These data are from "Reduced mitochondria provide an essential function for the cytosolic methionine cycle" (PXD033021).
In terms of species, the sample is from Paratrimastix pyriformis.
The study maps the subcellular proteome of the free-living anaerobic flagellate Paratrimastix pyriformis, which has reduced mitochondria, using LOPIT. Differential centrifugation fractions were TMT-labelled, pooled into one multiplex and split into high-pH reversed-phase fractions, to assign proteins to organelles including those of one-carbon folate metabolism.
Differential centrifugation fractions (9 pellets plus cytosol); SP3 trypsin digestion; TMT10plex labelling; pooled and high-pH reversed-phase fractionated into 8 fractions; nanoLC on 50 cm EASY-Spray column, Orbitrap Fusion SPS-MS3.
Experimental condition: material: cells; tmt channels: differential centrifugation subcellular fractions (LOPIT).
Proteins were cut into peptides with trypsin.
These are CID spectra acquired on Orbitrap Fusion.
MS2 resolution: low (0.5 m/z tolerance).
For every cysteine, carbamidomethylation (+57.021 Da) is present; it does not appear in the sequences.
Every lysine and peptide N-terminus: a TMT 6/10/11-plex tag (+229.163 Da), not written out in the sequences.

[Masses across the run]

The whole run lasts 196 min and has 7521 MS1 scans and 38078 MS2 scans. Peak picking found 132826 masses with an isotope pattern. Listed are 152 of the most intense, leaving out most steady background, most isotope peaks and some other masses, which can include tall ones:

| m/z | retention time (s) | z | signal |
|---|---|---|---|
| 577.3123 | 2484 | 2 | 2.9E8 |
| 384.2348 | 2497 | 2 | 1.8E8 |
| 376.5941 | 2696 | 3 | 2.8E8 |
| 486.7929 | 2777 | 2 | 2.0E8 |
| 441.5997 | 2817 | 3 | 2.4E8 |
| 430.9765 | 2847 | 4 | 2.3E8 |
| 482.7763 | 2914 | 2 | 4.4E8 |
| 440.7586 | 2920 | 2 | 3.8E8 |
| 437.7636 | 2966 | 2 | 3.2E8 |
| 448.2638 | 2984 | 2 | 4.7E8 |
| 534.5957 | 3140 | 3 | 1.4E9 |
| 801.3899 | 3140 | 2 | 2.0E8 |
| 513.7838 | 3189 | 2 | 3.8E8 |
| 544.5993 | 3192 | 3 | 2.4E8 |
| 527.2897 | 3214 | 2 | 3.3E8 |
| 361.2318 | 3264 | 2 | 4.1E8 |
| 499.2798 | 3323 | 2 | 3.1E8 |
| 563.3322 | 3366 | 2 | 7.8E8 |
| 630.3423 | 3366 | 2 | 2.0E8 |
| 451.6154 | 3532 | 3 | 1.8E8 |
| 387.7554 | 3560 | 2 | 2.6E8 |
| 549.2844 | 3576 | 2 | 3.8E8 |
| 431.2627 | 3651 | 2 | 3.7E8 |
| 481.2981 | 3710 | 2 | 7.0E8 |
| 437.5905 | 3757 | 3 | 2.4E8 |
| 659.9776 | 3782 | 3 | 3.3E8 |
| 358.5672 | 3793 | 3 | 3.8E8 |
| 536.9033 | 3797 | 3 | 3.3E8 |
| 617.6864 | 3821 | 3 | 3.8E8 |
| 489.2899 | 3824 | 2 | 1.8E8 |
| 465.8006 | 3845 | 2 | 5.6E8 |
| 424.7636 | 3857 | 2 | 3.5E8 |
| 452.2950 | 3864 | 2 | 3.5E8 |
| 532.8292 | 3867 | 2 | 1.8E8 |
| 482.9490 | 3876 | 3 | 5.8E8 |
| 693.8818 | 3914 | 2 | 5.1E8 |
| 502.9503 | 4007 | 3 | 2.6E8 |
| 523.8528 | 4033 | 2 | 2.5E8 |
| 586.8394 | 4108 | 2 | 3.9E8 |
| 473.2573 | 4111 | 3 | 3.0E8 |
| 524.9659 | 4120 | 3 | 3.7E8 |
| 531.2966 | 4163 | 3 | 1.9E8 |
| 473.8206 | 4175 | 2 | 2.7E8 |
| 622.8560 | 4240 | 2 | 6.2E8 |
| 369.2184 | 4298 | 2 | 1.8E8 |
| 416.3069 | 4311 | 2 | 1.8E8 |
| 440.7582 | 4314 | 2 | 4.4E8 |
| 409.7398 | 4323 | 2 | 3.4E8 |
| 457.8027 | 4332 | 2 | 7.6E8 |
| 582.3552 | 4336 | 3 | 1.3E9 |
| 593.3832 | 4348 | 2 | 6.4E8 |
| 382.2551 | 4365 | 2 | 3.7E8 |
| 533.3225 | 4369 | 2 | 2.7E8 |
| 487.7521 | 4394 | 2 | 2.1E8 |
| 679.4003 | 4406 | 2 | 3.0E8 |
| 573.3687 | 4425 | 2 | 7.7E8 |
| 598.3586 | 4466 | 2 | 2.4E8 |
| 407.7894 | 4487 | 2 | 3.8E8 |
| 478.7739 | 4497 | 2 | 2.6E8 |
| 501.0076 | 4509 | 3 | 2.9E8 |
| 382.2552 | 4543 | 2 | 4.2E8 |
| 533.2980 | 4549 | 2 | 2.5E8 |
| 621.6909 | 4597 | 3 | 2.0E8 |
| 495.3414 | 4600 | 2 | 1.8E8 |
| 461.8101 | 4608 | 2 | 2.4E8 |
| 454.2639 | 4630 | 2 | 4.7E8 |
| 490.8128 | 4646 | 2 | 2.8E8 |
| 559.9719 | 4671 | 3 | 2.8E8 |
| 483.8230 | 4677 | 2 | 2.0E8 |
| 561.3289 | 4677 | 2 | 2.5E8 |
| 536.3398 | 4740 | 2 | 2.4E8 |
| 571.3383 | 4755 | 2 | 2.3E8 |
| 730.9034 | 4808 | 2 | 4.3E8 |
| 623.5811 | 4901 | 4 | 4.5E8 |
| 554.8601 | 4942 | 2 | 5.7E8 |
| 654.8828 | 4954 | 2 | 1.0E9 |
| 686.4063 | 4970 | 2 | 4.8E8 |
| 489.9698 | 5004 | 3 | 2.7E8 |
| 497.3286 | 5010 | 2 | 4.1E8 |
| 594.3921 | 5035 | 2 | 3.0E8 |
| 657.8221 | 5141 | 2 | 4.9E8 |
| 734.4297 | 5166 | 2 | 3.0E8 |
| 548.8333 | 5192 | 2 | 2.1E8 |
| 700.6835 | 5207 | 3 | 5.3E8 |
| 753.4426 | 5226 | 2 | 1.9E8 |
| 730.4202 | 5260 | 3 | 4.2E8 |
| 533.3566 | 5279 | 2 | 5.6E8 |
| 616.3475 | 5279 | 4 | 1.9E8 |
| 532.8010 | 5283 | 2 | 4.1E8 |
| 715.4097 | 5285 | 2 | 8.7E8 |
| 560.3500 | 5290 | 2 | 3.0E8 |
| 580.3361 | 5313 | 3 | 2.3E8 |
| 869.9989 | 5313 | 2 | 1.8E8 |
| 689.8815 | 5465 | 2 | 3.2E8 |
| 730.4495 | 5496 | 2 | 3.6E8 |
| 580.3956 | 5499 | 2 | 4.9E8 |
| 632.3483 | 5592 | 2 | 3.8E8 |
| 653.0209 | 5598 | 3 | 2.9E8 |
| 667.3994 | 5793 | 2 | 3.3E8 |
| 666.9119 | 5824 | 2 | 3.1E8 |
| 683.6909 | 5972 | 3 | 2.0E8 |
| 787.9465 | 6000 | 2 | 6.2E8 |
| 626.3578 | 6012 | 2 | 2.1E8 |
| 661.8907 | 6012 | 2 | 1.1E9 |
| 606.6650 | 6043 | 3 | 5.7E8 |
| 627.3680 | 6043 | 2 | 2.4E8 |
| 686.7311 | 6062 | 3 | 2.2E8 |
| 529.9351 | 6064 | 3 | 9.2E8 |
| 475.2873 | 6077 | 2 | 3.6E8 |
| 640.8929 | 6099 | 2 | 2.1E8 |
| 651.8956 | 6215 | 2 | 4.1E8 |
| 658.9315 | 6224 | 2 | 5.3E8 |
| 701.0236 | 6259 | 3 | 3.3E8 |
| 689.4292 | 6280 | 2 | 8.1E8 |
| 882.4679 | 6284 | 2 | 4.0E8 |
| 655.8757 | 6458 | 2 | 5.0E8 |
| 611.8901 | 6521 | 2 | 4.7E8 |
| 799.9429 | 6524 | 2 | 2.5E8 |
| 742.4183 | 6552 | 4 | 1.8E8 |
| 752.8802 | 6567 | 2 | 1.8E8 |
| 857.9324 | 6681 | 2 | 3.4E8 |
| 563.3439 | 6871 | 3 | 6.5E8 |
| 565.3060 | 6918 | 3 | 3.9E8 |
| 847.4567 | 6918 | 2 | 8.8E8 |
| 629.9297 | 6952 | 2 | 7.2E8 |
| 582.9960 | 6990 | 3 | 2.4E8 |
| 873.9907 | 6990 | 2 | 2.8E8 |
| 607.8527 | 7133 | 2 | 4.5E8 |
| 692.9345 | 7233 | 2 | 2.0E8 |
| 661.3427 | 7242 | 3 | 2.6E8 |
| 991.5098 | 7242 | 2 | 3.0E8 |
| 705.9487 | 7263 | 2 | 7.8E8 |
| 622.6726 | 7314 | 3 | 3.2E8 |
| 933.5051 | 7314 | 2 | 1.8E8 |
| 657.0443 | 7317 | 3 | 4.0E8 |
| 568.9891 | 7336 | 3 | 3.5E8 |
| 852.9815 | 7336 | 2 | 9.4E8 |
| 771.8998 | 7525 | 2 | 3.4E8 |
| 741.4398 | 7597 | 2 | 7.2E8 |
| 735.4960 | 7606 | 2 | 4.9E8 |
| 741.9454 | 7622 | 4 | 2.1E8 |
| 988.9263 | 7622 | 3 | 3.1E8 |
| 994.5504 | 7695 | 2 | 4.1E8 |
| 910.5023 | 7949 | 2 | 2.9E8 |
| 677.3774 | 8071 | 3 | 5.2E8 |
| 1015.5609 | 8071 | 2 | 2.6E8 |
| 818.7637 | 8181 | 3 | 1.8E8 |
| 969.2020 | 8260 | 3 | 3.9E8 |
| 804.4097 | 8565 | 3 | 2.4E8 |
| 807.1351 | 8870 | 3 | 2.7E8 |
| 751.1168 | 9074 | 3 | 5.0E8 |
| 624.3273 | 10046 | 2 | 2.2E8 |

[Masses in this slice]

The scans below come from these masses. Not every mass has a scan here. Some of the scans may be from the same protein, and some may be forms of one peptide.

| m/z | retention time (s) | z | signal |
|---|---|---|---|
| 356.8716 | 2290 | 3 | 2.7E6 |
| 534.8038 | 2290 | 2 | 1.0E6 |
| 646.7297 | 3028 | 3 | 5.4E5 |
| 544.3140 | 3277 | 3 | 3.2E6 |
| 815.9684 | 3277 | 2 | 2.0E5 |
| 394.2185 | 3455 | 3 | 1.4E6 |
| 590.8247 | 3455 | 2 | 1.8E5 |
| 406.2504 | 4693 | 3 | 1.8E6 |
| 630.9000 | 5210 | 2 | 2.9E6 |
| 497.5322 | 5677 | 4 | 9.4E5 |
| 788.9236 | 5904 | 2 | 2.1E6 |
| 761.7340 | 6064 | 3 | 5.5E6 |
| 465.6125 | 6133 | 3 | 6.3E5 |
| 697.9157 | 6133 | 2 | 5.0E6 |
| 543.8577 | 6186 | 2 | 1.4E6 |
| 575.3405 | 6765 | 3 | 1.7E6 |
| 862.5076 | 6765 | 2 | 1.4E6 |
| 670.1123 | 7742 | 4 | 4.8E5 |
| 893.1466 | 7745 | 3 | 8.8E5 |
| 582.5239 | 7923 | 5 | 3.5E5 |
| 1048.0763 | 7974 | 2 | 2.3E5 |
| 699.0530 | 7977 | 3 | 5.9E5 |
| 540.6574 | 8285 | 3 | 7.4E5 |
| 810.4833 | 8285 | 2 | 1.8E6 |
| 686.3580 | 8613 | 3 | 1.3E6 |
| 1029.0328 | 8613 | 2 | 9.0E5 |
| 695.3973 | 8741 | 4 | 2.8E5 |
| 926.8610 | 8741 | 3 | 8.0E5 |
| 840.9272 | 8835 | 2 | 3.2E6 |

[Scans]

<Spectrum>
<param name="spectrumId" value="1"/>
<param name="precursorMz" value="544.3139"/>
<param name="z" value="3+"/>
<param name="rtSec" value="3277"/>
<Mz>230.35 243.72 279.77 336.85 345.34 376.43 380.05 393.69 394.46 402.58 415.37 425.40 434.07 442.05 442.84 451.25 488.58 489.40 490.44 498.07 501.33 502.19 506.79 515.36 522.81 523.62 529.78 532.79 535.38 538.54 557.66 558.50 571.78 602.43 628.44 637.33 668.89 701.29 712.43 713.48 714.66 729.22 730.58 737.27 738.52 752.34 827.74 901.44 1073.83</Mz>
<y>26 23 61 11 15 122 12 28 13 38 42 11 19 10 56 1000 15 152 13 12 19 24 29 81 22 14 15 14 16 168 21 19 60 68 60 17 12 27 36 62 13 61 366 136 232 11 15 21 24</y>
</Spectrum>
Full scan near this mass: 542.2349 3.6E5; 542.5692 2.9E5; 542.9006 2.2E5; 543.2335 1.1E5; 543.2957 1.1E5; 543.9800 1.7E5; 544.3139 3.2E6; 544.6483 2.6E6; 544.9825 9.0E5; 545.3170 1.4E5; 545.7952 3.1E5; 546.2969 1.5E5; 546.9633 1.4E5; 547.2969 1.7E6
Peak identities: y1 (376.43), y2 (489.40), y3 (602.43), y4 (730.58), y7 (1073.83), b3++ (279.77), b5++ (393.69), b6 (901.44), b6++ (451.25), b7++ (515.36), b8++ (571.78), b9++ (628.44), y4-NH3 (713.48), a2 (415.37), prec-H2O+++ (538.54), y2 13C (490.44), y4-NH3 13C (714.66)
Sequence: GRDNNDQLLK 99%

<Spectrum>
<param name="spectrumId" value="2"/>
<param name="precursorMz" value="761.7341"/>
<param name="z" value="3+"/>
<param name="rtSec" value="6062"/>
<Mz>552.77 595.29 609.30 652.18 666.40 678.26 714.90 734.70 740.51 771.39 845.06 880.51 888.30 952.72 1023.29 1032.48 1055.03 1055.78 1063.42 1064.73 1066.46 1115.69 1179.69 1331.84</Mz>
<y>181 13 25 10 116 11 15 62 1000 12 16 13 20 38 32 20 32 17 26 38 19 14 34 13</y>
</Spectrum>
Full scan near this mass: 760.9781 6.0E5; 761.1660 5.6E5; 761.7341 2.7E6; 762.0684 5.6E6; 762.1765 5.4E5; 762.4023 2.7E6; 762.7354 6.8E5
Peak identities: y8 (952.72), y10 (1179.69), b5++ (552.77), b6++ (609.30), b7 (1331.84), b7++ (666.40), b14++ (1055.03)
Sequence: IKECDINPLM(+15.99)AYADR 99%

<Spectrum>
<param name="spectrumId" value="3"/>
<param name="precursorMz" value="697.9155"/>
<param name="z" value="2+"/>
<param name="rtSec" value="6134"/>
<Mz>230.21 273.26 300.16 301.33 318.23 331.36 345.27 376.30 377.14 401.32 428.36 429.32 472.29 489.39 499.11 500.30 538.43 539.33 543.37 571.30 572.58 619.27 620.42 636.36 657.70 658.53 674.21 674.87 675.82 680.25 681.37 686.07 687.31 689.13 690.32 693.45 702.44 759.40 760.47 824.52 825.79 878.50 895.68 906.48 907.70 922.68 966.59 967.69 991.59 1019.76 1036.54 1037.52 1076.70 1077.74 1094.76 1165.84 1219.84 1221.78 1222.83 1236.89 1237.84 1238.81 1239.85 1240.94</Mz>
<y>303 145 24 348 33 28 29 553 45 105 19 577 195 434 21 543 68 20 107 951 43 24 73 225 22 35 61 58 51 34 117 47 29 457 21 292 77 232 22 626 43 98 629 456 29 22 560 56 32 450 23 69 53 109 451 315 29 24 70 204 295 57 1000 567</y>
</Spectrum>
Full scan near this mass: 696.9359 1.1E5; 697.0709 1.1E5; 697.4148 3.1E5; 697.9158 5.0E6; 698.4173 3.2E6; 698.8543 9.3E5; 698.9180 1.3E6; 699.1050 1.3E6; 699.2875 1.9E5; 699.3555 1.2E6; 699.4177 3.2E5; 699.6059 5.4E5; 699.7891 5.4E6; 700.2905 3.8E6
Peak identities: y1 (376.30), y2 (489.39), y3 (636.36), y4 (693.45), y5 (824.52), y6 (895.68), y7 (966.59), y8 (1094.76), b1 (301.33), b2 (429.32), b3 (500.30), b4 (571.30), b5 (702.44), b6 (759.40), b7 (906.48), y8-H2O (1076.70), a1 (273.26), a2 (401.32), a3 (472.29), a4 (543.37), a8 (991.59), y6-NH3 or a7 (878.50), prec-H2O++ (689.13), y1 13C (377.14), b6 13C (760.47), y7 13C (967.69)
Sequence: AQAAMGFLK 99%

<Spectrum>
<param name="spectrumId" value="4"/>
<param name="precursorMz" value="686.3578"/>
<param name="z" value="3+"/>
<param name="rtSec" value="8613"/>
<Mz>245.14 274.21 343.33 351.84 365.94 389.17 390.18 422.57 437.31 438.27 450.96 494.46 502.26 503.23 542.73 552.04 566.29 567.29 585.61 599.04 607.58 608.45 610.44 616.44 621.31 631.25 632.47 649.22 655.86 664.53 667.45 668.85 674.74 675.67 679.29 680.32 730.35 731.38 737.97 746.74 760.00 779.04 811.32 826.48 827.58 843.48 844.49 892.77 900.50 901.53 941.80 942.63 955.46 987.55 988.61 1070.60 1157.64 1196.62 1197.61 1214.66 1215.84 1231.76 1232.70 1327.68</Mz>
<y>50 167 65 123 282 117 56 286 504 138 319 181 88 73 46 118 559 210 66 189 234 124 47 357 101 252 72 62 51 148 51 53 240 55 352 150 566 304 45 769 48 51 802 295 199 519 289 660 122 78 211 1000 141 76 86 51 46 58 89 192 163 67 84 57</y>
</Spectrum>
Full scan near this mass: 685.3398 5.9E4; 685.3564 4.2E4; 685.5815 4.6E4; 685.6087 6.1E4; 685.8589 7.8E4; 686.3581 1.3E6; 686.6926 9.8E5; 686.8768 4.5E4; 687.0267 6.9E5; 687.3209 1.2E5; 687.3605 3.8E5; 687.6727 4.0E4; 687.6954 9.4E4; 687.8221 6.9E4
Peak identities: y2 (274.21), y3 (437.31), y4 (566.29), y5 (679.29), y6 (826.48), y7 (955.46), y8 (1070.60), y9 (1157.64), y10 (1214.66), y11 (1327.68), y11++ (664.53), b1 (343.33), b3 (631.25), b4 (730.35), b4++ (365.94), b5 (843.48), b6 (900.50), b6++ (450.96), b7 (987.55), b7++ (494.46), b8++ (552.04), b9 (1231.76), b9++ (616.44), b11++ (746.74), b12++ (811.32), b13++ (892.77), b14++ (941.80), y10-H2O (1196.62), y10-NH3 (1197.61), b8-H2O++ (542.73), b9-H2O++ or y10++ (607.58), y3 13C (438.27), y4 13C (567.29), y5 13C (680.32), b4 13C (731.38), y6 13C (827.58), b5 13C (844.49), b6 13C (901.53), y10 13C (1215.84)
Sequence: ICQVLGSDEFLEYVR 99%

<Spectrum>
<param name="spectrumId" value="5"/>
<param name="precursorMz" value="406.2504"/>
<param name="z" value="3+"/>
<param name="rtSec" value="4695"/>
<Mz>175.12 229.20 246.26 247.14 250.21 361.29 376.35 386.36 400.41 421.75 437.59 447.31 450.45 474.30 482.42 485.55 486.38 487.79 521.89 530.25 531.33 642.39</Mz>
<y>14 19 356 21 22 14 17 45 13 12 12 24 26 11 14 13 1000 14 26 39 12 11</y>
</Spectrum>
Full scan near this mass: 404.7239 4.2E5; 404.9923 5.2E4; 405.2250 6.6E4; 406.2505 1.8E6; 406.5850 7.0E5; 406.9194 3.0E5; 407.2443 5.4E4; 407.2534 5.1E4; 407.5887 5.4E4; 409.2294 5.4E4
Peak identities: y2 (246.26), b2++ (250.21), b6++ (486.38), b7++ (521.89)
Sequence: LRPFLDAR 95%

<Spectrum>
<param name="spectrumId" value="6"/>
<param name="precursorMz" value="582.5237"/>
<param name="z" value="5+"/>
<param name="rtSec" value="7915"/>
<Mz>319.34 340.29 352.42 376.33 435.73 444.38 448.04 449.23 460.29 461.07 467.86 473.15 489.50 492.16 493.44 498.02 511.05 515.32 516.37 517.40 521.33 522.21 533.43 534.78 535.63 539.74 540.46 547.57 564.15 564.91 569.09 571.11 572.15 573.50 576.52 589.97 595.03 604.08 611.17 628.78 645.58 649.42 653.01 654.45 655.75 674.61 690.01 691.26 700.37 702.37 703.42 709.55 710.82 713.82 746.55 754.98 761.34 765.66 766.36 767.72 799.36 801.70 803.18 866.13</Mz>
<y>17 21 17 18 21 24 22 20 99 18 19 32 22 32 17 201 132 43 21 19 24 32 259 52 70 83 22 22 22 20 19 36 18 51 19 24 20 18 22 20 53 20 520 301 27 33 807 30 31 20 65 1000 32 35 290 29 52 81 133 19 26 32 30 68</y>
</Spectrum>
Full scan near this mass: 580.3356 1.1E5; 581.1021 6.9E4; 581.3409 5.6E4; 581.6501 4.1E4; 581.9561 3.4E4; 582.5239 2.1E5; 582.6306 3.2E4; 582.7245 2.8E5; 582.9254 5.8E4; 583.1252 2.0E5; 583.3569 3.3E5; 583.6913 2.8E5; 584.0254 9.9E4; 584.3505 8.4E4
Peak identities: y6 (702.37), y9++ (533.43), y11++ (654.45), y12++ (690.01), y12+++ (460.29), y13++ (746.55), y13+++ (498.02), b2 (444.38), b3 (515.32), b8++ (539.74), b10++ (653.01), b11++ (709.55), b12++ (766.36)
Sequence: TIALAEHIPEILAEIPHEVNHHPV 99%

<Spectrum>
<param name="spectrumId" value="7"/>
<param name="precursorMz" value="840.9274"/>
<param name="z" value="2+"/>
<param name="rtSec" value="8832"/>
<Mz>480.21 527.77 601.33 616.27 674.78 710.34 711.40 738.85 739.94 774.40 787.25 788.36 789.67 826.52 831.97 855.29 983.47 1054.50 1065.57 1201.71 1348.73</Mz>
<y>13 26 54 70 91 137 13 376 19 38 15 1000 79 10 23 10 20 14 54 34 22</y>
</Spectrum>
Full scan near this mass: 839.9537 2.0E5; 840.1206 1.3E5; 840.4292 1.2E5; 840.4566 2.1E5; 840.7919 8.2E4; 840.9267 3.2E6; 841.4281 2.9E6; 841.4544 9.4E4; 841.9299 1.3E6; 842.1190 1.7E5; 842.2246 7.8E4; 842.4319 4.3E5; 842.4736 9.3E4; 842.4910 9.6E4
Peak identities: y5 (480.21), y11 (1065.57), b4 (616.27), b8 (983.47), b9 (1054.50), b10 (1201.71), b11 (1348.73), prec-H2O++ (831.97)
Sequence: GDDVPAAQAFFAGVS 90%

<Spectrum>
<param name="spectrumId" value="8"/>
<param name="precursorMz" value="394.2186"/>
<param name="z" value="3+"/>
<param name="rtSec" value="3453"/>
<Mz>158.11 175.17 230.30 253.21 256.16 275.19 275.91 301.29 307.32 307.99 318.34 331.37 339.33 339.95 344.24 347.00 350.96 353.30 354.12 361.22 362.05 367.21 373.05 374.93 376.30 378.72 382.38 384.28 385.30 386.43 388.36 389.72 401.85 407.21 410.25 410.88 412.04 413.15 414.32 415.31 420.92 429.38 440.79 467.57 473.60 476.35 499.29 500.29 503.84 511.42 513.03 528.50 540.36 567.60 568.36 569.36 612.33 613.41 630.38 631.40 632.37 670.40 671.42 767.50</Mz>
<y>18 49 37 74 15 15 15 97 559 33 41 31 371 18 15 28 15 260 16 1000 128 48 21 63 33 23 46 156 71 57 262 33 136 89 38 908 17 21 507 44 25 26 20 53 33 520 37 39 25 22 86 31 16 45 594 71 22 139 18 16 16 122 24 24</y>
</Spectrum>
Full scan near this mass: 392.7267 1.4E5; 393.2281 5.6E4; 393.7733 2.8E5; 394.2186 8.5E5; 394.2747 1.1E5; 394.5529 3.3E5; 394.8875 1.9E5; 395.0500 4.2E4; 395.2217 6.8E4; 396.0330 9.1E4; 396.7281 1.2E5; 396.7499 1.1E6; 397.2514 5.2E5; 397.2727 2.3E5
Peak identities: y1 (175.17), y2 (361.22), y3 (476.35), y4 (613.41), y4++ (307.32), y5 (670.40), y6 (767.50), y6++ (384.28), b1 (301.29), b2 (414.32), b3 (511.42), b4 (568.36), b5++ (353.30), b6++ (410.88), b7++ (503.84), b6-H2O++ (401.85), prec-H2O+++ (388.36), y2 13C (362.05), b2 13C (415.31), b4 13C (569.36), y5 13C (671.42)
Sequence: ALPGHDWR 99%

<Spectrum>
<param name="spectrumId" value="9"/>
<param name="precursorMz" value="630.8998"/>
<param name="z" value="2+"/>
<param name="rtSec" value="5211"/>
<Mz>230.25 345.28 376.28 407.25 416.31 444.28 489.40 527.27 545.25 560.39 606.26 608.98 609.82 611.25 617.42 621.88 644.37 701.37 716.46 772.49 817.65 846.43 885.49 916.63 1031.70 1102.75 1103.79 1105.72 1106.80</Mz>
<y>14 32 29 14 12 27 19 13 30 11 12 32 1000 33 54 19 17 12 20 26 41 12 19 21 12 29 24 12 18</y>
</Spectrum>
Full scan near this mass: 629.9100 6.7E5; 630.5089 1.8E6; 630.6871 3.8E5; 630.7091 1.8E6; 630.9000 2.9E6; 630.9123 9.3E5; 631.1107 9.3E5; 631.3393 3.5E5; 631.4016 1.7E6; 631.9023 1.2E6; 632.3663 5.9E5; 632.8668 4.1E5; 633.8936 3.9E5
Peak identities: y1 (376.28), y2 (489.40), y3 (560.39), y4 (617.42), y5 (716.46), y6 (817.65), y7 (916.63), b1 (345.28), b2 (444.28), b3 (545.25), b4 (644.37), b5 (701.37), b6 (772.49), b7 (885.49), b3-H2O (527.27), a2 (416.31)
Sequence: DVTVGALK 99%

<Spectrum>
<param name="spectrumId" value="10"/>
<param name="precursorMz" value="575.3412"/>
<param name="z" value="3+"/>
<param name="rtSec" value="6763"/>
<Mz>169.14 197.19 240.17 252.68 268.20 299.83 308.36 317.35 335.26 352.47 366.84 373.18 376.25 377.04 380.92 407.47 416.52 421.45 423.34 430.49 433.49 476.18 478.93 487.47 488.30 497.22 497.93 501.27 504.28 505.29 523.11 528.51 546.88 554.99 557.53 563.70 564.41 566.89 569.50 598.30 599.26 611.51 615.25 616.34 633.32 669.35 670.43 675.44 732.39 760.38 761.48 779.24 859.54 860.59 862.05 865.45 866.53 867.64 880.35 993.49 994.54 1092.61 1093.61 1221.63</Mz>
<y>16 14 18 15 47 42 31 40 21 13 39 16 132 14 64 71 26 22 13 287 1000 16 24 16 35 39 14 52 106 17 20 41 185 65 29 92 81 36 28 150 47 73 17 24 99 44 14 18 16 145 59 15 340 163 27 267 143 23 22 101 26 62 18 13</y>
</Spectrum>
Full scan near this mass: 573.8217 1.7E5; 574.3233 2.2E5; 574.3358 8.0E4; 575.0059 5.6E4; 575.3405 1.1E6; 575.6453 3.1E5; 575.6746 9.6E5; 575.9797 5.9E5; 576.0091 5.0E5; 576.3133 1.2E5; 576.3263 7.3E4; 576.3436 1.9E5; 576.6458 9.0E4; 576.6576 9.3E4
Peak identities: y3 (373.18), y5 (501.27), y6 (598.30), y6++ (299.83), y7 (669.35), y7++ (335.26), y9 (865.45), y9++ (433.49), b5 (760.38), b6 (859.54), b6++ (430.49), b7++ (478.93), b8++ (528.51), b9++ (563.70), b9-H2O++ (554.99), y6 13C (599.26), y7 13C (670.43), b5 13C (761.48), b6 13C (860.59), y9 13C (866.53)
Sequence: VFINGVPVAPGAPTR 99%

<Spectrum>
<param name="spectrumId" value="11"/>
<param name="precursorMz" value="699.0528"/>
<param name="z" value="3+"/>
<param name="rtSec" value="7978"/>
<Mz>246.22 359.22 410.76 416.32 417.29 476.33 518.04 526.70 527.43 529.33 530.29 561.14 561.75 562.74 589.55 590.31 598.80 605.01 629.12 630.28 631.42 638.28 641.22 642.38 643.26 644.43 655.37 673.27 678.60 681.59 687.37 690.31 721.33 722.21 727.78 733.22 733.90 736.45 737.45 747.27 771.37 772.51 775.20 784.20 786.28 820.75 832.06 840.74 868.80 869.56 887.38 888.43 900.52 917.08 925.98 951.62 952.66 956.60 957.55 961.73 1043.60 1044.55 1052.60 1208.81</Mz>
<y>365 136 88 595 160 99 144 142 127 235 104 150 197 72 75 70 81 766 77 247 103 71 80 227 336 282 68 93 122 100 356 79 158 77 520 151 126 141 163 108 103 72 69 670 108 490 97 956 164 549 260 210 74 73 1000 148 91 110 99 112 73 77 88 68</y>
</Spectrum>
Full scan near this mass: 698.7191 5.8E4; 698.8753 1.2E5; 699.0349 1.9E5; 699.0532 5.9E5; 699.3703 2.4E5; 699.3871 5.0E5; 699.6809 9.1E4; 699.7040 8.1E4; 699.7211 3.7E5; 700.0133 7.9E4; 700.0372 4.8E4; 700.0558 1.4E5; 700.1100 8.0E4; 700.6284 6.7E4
Peak identities: y2 (246.22), y3 (359.22), y4 (416.32), y5 (529.33), y6 (642.38), y7 (771.37), y9 (956.60), y10 (1043.60), y12++ (638.28), b4 (721.33), b5 (820.75), b6 (951.62), b7 (1052.60), b9++ (598.80), b11++ (727.78), b12++ (784.20), b13++ (840.74), b15++ (925.98), b12-H2O++ (775.20), y4 13C (417.29), y5 13C (530.29), b4 13C (722.21), b6 13C (952.66)
Sequence: NYTLVMTSGQEIIGIAR 99%

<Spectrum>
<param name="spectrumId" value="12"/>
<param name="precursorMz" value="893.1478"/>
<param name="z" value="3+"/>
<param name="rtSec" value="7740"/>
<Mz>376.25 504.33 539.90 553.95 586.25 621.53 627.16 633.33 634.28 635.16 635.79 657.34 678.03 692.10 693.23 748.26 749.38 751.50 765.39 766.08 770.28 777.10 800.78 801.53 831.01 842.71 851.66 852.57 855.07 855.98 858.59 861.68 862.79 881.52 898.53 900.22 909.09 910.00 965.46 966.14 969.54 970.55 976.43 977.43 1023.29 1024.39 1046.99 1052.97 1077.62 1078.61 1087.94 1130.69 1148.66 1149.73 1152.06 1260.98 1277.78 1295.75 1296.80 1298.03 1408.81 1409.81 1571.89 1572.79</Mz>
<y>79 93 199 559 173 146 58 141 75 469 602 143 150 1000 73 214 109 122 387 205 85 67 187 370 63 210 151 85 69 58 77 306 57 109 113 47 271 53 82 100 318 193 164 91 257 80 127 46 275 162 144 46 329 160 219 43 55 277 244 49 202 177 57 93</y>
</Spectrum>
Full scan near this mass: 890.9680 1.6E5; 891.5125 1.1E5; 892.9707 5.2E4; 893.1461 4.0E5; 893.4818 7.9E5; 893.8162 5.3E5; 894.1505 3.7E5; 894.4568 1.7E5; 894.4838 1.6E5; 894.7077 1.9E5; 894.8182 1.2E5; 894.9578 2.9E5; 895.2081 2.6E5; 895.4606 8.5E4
Peak identities: y1 (376.25), y2 (504.33), y3 (633.33), y4 (748.26), y5 (861.68), y6 (976.43), y7 (1077.62), y8 (1148.66), y9 (1295.75), y10 (1408.81), y11 (1571.89), y12++ (855.07), y16++ (1046.99), b4 (586.25), b5 (657.34), b7 (898.53), b8 (969.54), b9++ (553.95), b10++ (635.79), b11++ (692.10), b12++ (765.39), b14++ (851.66), b15++ (909.09), b16++ (965.46), b17++ (1023.29), b18++ (1087.94), b19++ (1152.06), y8-H2O (1130.69), y9-H2O (1277.78), b14-H2O++ (842.71), b15-H2O++ (900.22), b7-NH3 or y13-H2O++ (881.52), y3 13C (634.28), y4 13C (749.38), y5 13C (862.79), b8 13C (970.55), y6 13C (977.43), y7 13C (1078.61), y8 13C (1149.73), y9 13C (1296.80), y10 13C (1409.81)
Sequence: ALGDALQAHYLFATDLDEQK 99%

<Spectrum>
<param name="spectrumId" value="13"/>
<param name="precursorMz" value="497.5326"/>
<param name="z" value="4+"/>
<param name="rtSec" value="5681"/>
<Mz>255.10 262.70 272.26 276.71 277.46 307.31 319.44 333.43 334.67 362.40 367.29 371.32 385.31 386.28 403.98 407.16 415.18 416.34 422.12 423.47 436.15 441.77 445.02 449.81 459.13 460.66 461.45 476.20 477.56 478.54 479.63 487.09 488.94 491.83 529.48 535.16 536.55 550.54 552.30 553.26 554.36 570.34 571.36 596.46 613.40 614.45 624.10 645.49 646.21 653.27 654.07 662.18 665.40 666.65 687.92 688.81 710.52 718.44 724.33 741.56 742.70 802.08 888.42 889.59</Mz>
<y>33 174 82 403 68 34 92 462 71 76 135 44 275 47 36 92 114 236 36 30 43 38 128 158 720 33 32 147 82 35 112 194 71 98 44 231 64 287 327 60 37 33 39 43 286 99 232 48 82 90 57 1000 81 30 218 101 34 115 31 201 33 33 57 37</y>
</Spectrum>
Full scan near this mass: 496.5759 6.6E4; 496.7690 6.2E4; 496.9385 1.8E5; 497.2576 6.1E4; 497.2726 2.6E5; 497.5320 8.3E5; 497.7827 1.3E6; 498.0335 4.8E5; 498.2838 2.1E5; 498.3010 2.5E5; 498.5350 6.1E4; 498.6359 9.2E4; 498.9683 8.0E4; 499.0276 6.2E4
Peak identities: y2 (272.26), y3 (385.31), y5 (613.40), y6 (741.56), y7++ (445.02), y11++ (662.18), y12++ (718.44), y12+++ (479.63), b3 (415.18), b4 (552.30), b4++ (276.71), b5 (665.40), b5++ (333.43), b9++ (550.54), b10++ (624.10), b11++ (687.92), b11+++ (459.13), b13++ (802.08), b8-H2O++ (491.83), y3-H2O or b9+++ (367.29), y3 13C (386.28), b4 13C (553.26), y5 13C (614.45), y6 13C (742.70)
Sequence: AGGHLPTHVFQLDLPR 99%

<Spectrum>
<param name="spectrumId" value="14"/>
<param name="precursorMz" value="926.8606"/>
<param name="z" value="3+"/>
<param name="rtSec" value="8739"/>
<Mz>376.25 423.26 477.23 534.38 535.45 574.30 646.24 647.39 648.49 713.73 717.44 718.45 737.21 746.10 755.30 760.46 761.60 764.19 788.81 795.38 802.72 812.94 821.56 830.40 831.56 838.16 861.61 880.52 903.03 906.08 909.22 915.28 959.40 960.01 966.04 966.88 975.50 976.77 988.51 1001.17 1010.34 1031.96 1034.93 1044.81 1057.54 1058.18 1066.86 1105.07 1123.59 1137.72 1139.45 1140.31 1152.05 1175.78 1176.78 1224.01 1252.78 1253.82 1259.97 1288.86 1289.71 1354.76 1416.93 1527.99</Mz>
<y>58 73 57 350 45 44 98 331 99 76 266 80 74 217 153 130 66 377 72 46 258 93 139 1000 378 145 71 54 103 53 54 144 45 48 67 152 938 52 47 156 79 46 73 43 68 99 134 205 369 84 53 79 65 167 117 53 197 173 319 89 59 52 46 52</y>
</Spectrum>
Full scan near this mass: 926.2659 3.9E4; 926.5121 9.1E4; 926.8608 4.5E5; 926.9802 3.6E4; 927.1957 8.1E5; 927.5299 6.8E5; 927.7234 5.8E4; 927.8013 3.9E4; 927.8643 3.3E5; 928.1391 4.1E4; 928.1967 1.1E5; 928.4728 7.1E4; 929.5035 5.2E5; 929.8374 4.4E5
Peak identities: y1 (376.25), y2 (477.23), y3 (534.38), y4 (647.39), y5 (760.46), y6 (861.61), y7 (975.50), y9 (1175.78), y10 (1288.86), y11++ (713.73), y12++ (764.19), y13++ (821.56), y17++ (1031.96), b4 (646.24), b5 (717.44), b6 (830.40), b9 (1137.72), b10 (1252.78), b12++ (746.10), b13++ (802.72), b14++ (838.16), b17++ (1010.34), b18++ (1066.86), y16-H2O++ (966.04), b17-H2O++ (1001.17), y12-H2O++ or y12-NH3++ (755.30), y19++ or b19++ (1123.59), y3 13C (535.45), y4 13C (648.49), b5 13C (718.45), y5 13C (761.60), b6 13C (831.56), y9 13C (1176.78), b10 13C (1253.82), y10 13C (1289.71)
Sequence: DTSLALPPLN(+0.98)THLAENTILGTK 98%

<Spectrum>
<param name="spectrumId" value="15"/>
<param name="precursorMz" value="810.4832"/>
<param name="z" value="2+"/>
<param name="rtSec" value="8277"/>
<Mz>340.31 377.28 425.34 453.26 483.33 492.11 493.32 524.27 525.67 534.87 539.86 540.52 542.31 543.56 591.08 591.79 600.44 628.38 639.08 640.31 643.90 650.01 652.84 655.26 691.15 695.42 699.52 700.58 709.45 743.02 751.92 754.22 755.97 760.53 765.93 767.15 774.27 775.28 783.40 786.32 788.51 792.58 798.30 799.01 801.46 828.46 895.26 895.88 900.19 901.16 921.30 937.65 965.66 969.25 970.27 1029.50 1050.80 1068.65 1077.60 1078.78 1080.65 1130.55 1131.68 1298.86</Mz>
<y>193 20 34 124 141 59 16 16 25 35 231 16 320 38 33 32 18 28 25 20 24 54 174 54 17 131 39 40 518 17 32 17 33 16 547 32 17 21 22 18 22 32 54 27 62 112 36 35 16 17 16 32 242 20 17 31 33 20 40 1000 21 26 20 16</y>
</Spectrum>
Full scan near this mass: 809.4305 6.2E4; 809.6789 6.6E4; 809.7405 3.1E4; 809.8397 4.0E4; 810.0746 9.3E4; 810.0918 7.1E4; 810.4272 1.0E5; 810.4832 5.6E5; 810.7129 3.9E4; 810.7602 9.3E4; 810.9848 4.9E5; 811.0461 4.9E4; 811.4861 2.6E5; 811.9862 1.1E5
Relative to scan 6, the neutral mass is about 1288.63 Da lighter. The peaks in common include that scan's b8++, b10++, b11++ and b12++.
Peak identities: y5 (542.31), y7 (792.58), b4 (628.38), b5 (699.52), b6 (828.46), b7 (965.66), b7++ (483.33), b8 (1078.78), b8++ (539.86), b10++ (652.84), b11++ (709.45), b12++ (765.93), a7 (937.65), prec-H2O++ (801.46)
Sequence: TIALAEHIPEILA 99%

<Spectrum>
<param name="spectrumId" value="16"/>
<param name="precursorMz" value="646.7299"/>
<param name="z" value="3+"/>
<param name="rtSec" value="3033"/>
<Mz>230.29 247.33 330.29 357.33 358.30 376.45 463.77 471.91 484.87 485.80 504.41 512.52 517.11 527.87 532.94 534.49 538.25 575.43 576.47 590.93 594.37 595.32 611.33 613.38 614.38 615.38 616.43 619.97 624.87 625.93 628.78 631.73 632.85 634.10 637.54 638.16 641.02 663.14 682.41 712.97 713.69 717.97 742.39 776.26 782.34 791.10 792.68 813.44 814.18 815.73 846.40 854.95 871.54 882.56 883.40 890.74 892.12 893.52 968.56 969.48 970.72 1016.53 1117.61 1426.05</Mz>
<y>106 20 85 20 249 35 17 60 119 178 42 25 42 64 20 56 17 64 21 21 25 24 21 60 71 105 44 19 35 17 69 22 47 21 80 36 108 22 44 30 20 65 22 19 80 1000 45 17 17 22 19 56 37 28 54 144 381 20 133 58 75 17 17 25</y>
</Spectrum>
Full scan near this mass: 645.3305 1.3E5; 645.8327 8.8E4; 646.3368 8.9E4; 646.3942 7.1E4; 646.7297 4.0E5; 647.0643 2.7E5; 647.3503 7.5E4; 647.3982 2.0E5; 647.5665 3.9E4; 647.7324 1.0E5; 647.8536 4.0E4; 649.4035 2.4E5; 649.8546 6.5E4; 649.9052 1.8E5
Peak identities: y1 (376.45), y2 (504.41), y3 (575.43), y6 (871.54), y7 (968.56), y7++ (484.87), y11++ (791.10), b1 (358.30), b4 (613.38), b5 (970.72), b5++ (485.80), b6++ (534.49), b9++ (682.41), b10++ (717.97), a1 (330.29), b11++ or y11-H2O++ (782.34), prec-H2O+++ (641.02), y3 13C (576.47), y7 13C (969.48)
Sequence: QPGTKPPQAAQK 99%

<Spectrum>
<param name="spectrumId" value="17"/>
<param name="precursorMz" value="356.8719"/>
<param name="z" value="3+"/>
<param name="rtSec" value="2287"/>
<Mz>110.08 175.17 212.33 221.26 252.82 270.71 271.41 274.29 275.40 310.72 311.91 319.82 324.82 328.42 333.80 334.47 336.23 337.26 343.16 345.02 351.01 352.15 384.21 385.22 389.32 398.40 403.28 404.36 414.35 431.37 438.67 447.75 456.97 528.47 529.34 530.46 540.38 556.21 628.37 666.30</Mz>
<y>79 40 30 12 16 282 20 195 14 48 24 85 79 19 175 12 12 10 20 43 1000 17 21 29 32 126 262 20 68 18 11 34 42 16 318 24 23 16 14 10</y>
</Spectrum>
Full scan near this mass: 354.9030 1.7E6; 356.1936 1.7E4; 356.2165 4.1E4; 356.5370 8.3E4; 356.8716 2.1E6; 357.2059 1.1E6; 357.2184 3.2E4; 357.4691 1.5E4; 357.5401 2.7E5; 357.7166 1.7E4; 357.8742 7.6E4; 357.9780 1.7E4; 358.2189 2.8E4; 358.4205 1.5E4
Peak identities: y1 (175.17), y2 (274.29), y3 (403.28), y4 (540.38), y4++ (270.71), b1 (343.16), b2 (414.35), b3 (529.34), b4++ (333.80), b5++ (398.40), b6++ (447.75), y3-H2O (385.22), b4-H2O++ (324.82), b5-H2O++ (389.32), prec-H2O+++ (351.01), Imm-H (110.08), y3 13C (404.36), b3 13C (530.46)
Sequence: LADHEVR 99%

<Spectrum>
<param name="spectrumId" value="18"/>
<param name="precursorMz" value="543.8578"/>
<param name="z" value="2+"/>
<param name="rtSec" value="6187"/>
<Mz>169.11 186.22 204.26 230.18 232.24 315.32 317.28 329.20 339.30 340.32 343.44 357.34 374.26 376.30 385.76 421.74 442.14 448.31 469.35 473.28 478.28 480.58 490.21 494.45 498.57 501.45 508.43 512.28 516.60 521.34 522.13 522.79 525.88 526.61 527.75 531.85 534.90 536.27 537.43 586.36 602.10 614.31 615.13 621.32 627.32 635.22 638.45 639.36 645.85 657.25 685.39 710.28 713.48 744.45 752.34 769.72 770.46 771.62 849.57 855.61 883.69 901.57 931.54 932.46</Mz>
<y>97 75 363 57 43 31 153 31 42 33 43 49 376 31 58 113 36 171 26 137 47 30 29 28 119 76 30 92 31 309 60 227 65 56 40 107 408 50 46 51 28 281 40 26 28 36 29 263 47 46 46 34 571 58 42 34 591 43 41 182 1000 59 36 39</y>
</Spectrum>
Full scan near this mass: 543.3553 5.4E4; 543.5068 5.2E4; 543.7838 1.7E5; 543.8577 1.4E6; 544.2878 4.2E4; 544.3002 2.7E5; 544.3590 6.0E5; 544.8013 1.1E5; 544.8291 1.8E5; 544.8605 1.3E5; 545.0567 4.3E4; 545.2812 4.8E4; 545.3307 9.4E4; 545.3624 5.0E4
Peak identities: no assignments
Sequence: none found

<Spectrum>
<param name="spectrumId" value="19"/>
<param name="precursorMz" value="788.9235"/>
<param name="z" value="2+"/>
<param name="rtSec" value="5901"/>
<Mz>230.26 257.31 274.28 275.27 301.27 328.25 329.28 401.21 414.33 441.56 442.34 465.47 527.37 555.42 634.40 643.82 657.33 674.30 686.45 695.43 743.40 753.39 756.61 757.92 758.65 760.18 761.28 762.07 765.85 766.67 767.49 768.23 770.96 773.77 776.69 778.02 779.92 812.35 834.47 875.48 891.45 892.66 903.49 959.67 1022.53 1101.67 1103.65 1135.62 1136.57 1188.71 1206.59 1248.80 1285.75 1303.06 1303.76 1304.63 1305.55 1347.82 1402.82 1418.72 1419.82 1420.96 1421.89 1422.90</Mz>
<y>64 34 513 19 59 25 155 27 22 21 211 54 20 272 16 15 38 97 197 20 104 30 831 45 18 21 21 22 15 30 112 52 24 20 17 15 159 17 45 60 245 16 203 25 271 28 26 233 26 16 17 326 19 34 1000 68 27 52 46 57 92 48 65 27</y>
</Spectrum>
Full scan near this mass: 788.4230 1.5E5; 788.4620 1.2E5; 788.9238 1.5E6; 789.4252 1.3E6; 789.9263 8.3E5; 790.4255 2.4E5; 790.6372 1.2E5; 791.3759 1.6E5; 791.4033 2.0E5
Peak identities: y2 (274.28), y6 (674.30), y7 (834.47), y8 (891.45), y9 (1022.53), y10 (1135.62), y11 (1248.80), b1 (329.28), b2 (442.34), b3 (555.42), b4 (686.45), b5 (743.40), b6 (903.49), b8 (1101.67), b9 (1188.71), b10 (1303.76), b11 (1402.82), y2-NH3 (257.31), y6-NH3 (657.33), b10-H2O (1285.75), a1 (301.27), a2 (414.33), a6 (875.48), prec-H2O++ (779.92), y10 13C (1136.57), b10 13C (1304.63)
Sequence: VIIMGCPTSDVR 99%

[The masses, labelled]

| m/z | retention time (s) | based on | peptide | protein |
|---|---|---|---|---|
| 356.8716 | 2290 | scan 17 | LADHEVR | non-specific serine/threonine protein kinase (A0ABQ8UPF8) |
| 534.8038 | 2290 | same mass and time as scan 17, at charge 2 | LADHEVR | non-specific serine/threonine protein kinase (A0ABQ8UPF8) |
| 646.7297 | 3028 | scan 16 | QPGTKPPQAAQK | non-specific serine/threonine protein kinase (A0ABQ8UPF8) |
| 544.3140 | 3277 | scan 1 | GRDNNDQLLK | non-specific serine/threonine protein kinase (A0ABQ8UPF8) |
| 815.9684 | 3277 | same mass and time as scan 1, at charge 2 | GRDNNDQLLK | non-specific serine/threonine protein kinase (A0ABQ8UPF8) |
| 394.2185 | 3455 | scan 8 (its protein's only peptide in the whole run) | ALPGHDWR | Zinc-binding protein (A0ABQ8U238) (rests on one peptide) |
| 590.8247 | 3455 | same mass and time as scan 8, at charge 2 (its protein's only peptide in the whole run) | ALPGHDWR | Zinc-binding protein (A0ABQ8U238) (rests on one peptide) |
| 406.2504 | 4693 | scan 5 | LRPFLDAR | Adenylate kinase 8 (A0ABQ8UR64) |
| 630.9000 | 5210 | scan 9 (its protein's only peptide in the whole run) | DVTVGALK | Ubiquitin carboxyl-terminal hydrolase (A0ABQ8U851) (rests on one peptide) |
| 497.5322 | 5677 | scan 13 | AGGHLPTHVFQLDLPR | Adenylate kinase 8 (A0ABQ8UR64) |
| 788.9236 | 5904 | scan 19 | VIIMGCPTSDVR | Adenylate kinase 8 (A0ABQ8UR64) |
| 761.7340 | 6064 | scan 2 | IKECDINPLM(+15.99)AYADR | Acetyl-CoA synthetase (A0ABQ8UIG0) |
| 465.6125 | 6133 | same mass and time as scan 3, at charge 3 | AQAAMGFLK | Acetyl-CoA synthetase (A0ABQ8UIG0) |
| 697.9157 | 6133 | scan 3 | AQAAMGFLK | Acetyl-CoA synthetase (A0ABQ8UIG0) |
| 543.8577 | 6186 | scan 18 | unassigned | - |
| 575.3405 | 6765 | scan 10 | VFINGVPVAPGAPTR | Uncharacterized protein (A0ABQ8UNA8) |
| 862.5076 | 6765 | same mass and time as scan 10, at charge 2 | VFINGVPVAPGAPTR | Uncharacterized protein (A0ABQ8UNA8) |
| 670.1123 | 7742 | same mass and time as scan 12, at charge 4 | ALGDALQAHYLFATDLDEQK | Uncharacterized protein (A0ABQ8UNA8) |
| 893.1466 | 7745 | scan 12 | ALGDALQAHYLFATDLDEQK | Uncharacterized protein (A0ABQ8UNA8) |
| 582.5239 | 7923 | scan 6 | TIALAEHIPEILAEIPHEVNHHPV | Acetyl-CoA synthetase (A0ABQ8UIG0) |
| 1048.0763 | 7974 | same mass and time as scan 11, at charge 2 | NYTLVMTSGQEIIGIAR | Acetyl-CoA synthetase (A0ABQ8UIG0) |
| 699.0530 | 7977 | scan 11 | NYTLVMTSGQEIIGIAR | Acetyl-CoA synthetase (A0ABQ8UIG0) |
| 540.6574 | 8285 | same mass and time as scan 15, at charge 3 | TIALAEHIPEILA | Acetyl-CoA synthetase (A0ABQ8UIG0) |
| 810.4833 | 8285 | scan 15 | TIALAEHIPEILA | Acetyl-CoA synthetase (A0ABQ8UIG0) |
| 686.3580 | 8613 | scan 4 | ICQVLGSDEFLEYVR | non-specific serine/threonine protein kinase (A0ABQ8UPF8) |
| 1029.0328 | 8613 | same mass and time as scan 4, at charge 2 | ICQVLGSDEFLEYVR | non-specific serine/threonine protein kinase (A0ABQ8UPF8) |
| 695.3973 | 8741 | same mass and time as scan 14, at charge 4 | DTSLALPPLN(+0.98)THLAENTILGTK | Acetyl-CoA synthetase (A0ABQ8UIG0) |
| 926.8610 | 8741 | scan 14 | DTSLALPPLN(+0.98)THLAENTILGTK | Acetyl-CoA synthetase (A0ABQ8UIG0) |
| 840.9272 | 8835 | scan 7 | GDDVPAAQAFFAGVS | Acetyl-CoA synthetase (A0ABQ8UIG0) |

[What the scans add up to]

- Scans 1, 4, 16 and 17: 4 peptides of non-specific serine/threonine protein kinase (PAPYR_4333, A0ABQ8UPF8). These scans cover residues 4-15, 145-151 and 252-276 of its 420 residues.
- Scans 2, 3, 6, 7, 11, 14 and 15: 7 peptides of Acetyl-CoA synthetase (PAPYR_6378, A0ABQ8UIG0). These scans cover residues 625-646, 682-696, 747-770, 792-808 and 844-867 of its 901 residues.
- Scans 5, 13 and 19: 3 peptides of Adenylate kinase 8 (PAPYR_3193, A0ABQ8UR64). These scans cover residues 54-65, 155-170 and 305-312 of its 486 residues.
- Scans 10 and 12: 2 peptides of Uncharacterized protein (PAPYR_4180, A0ABQ8UNA8). These scans cover residues 33-47 and 143-162 of its 501 residues.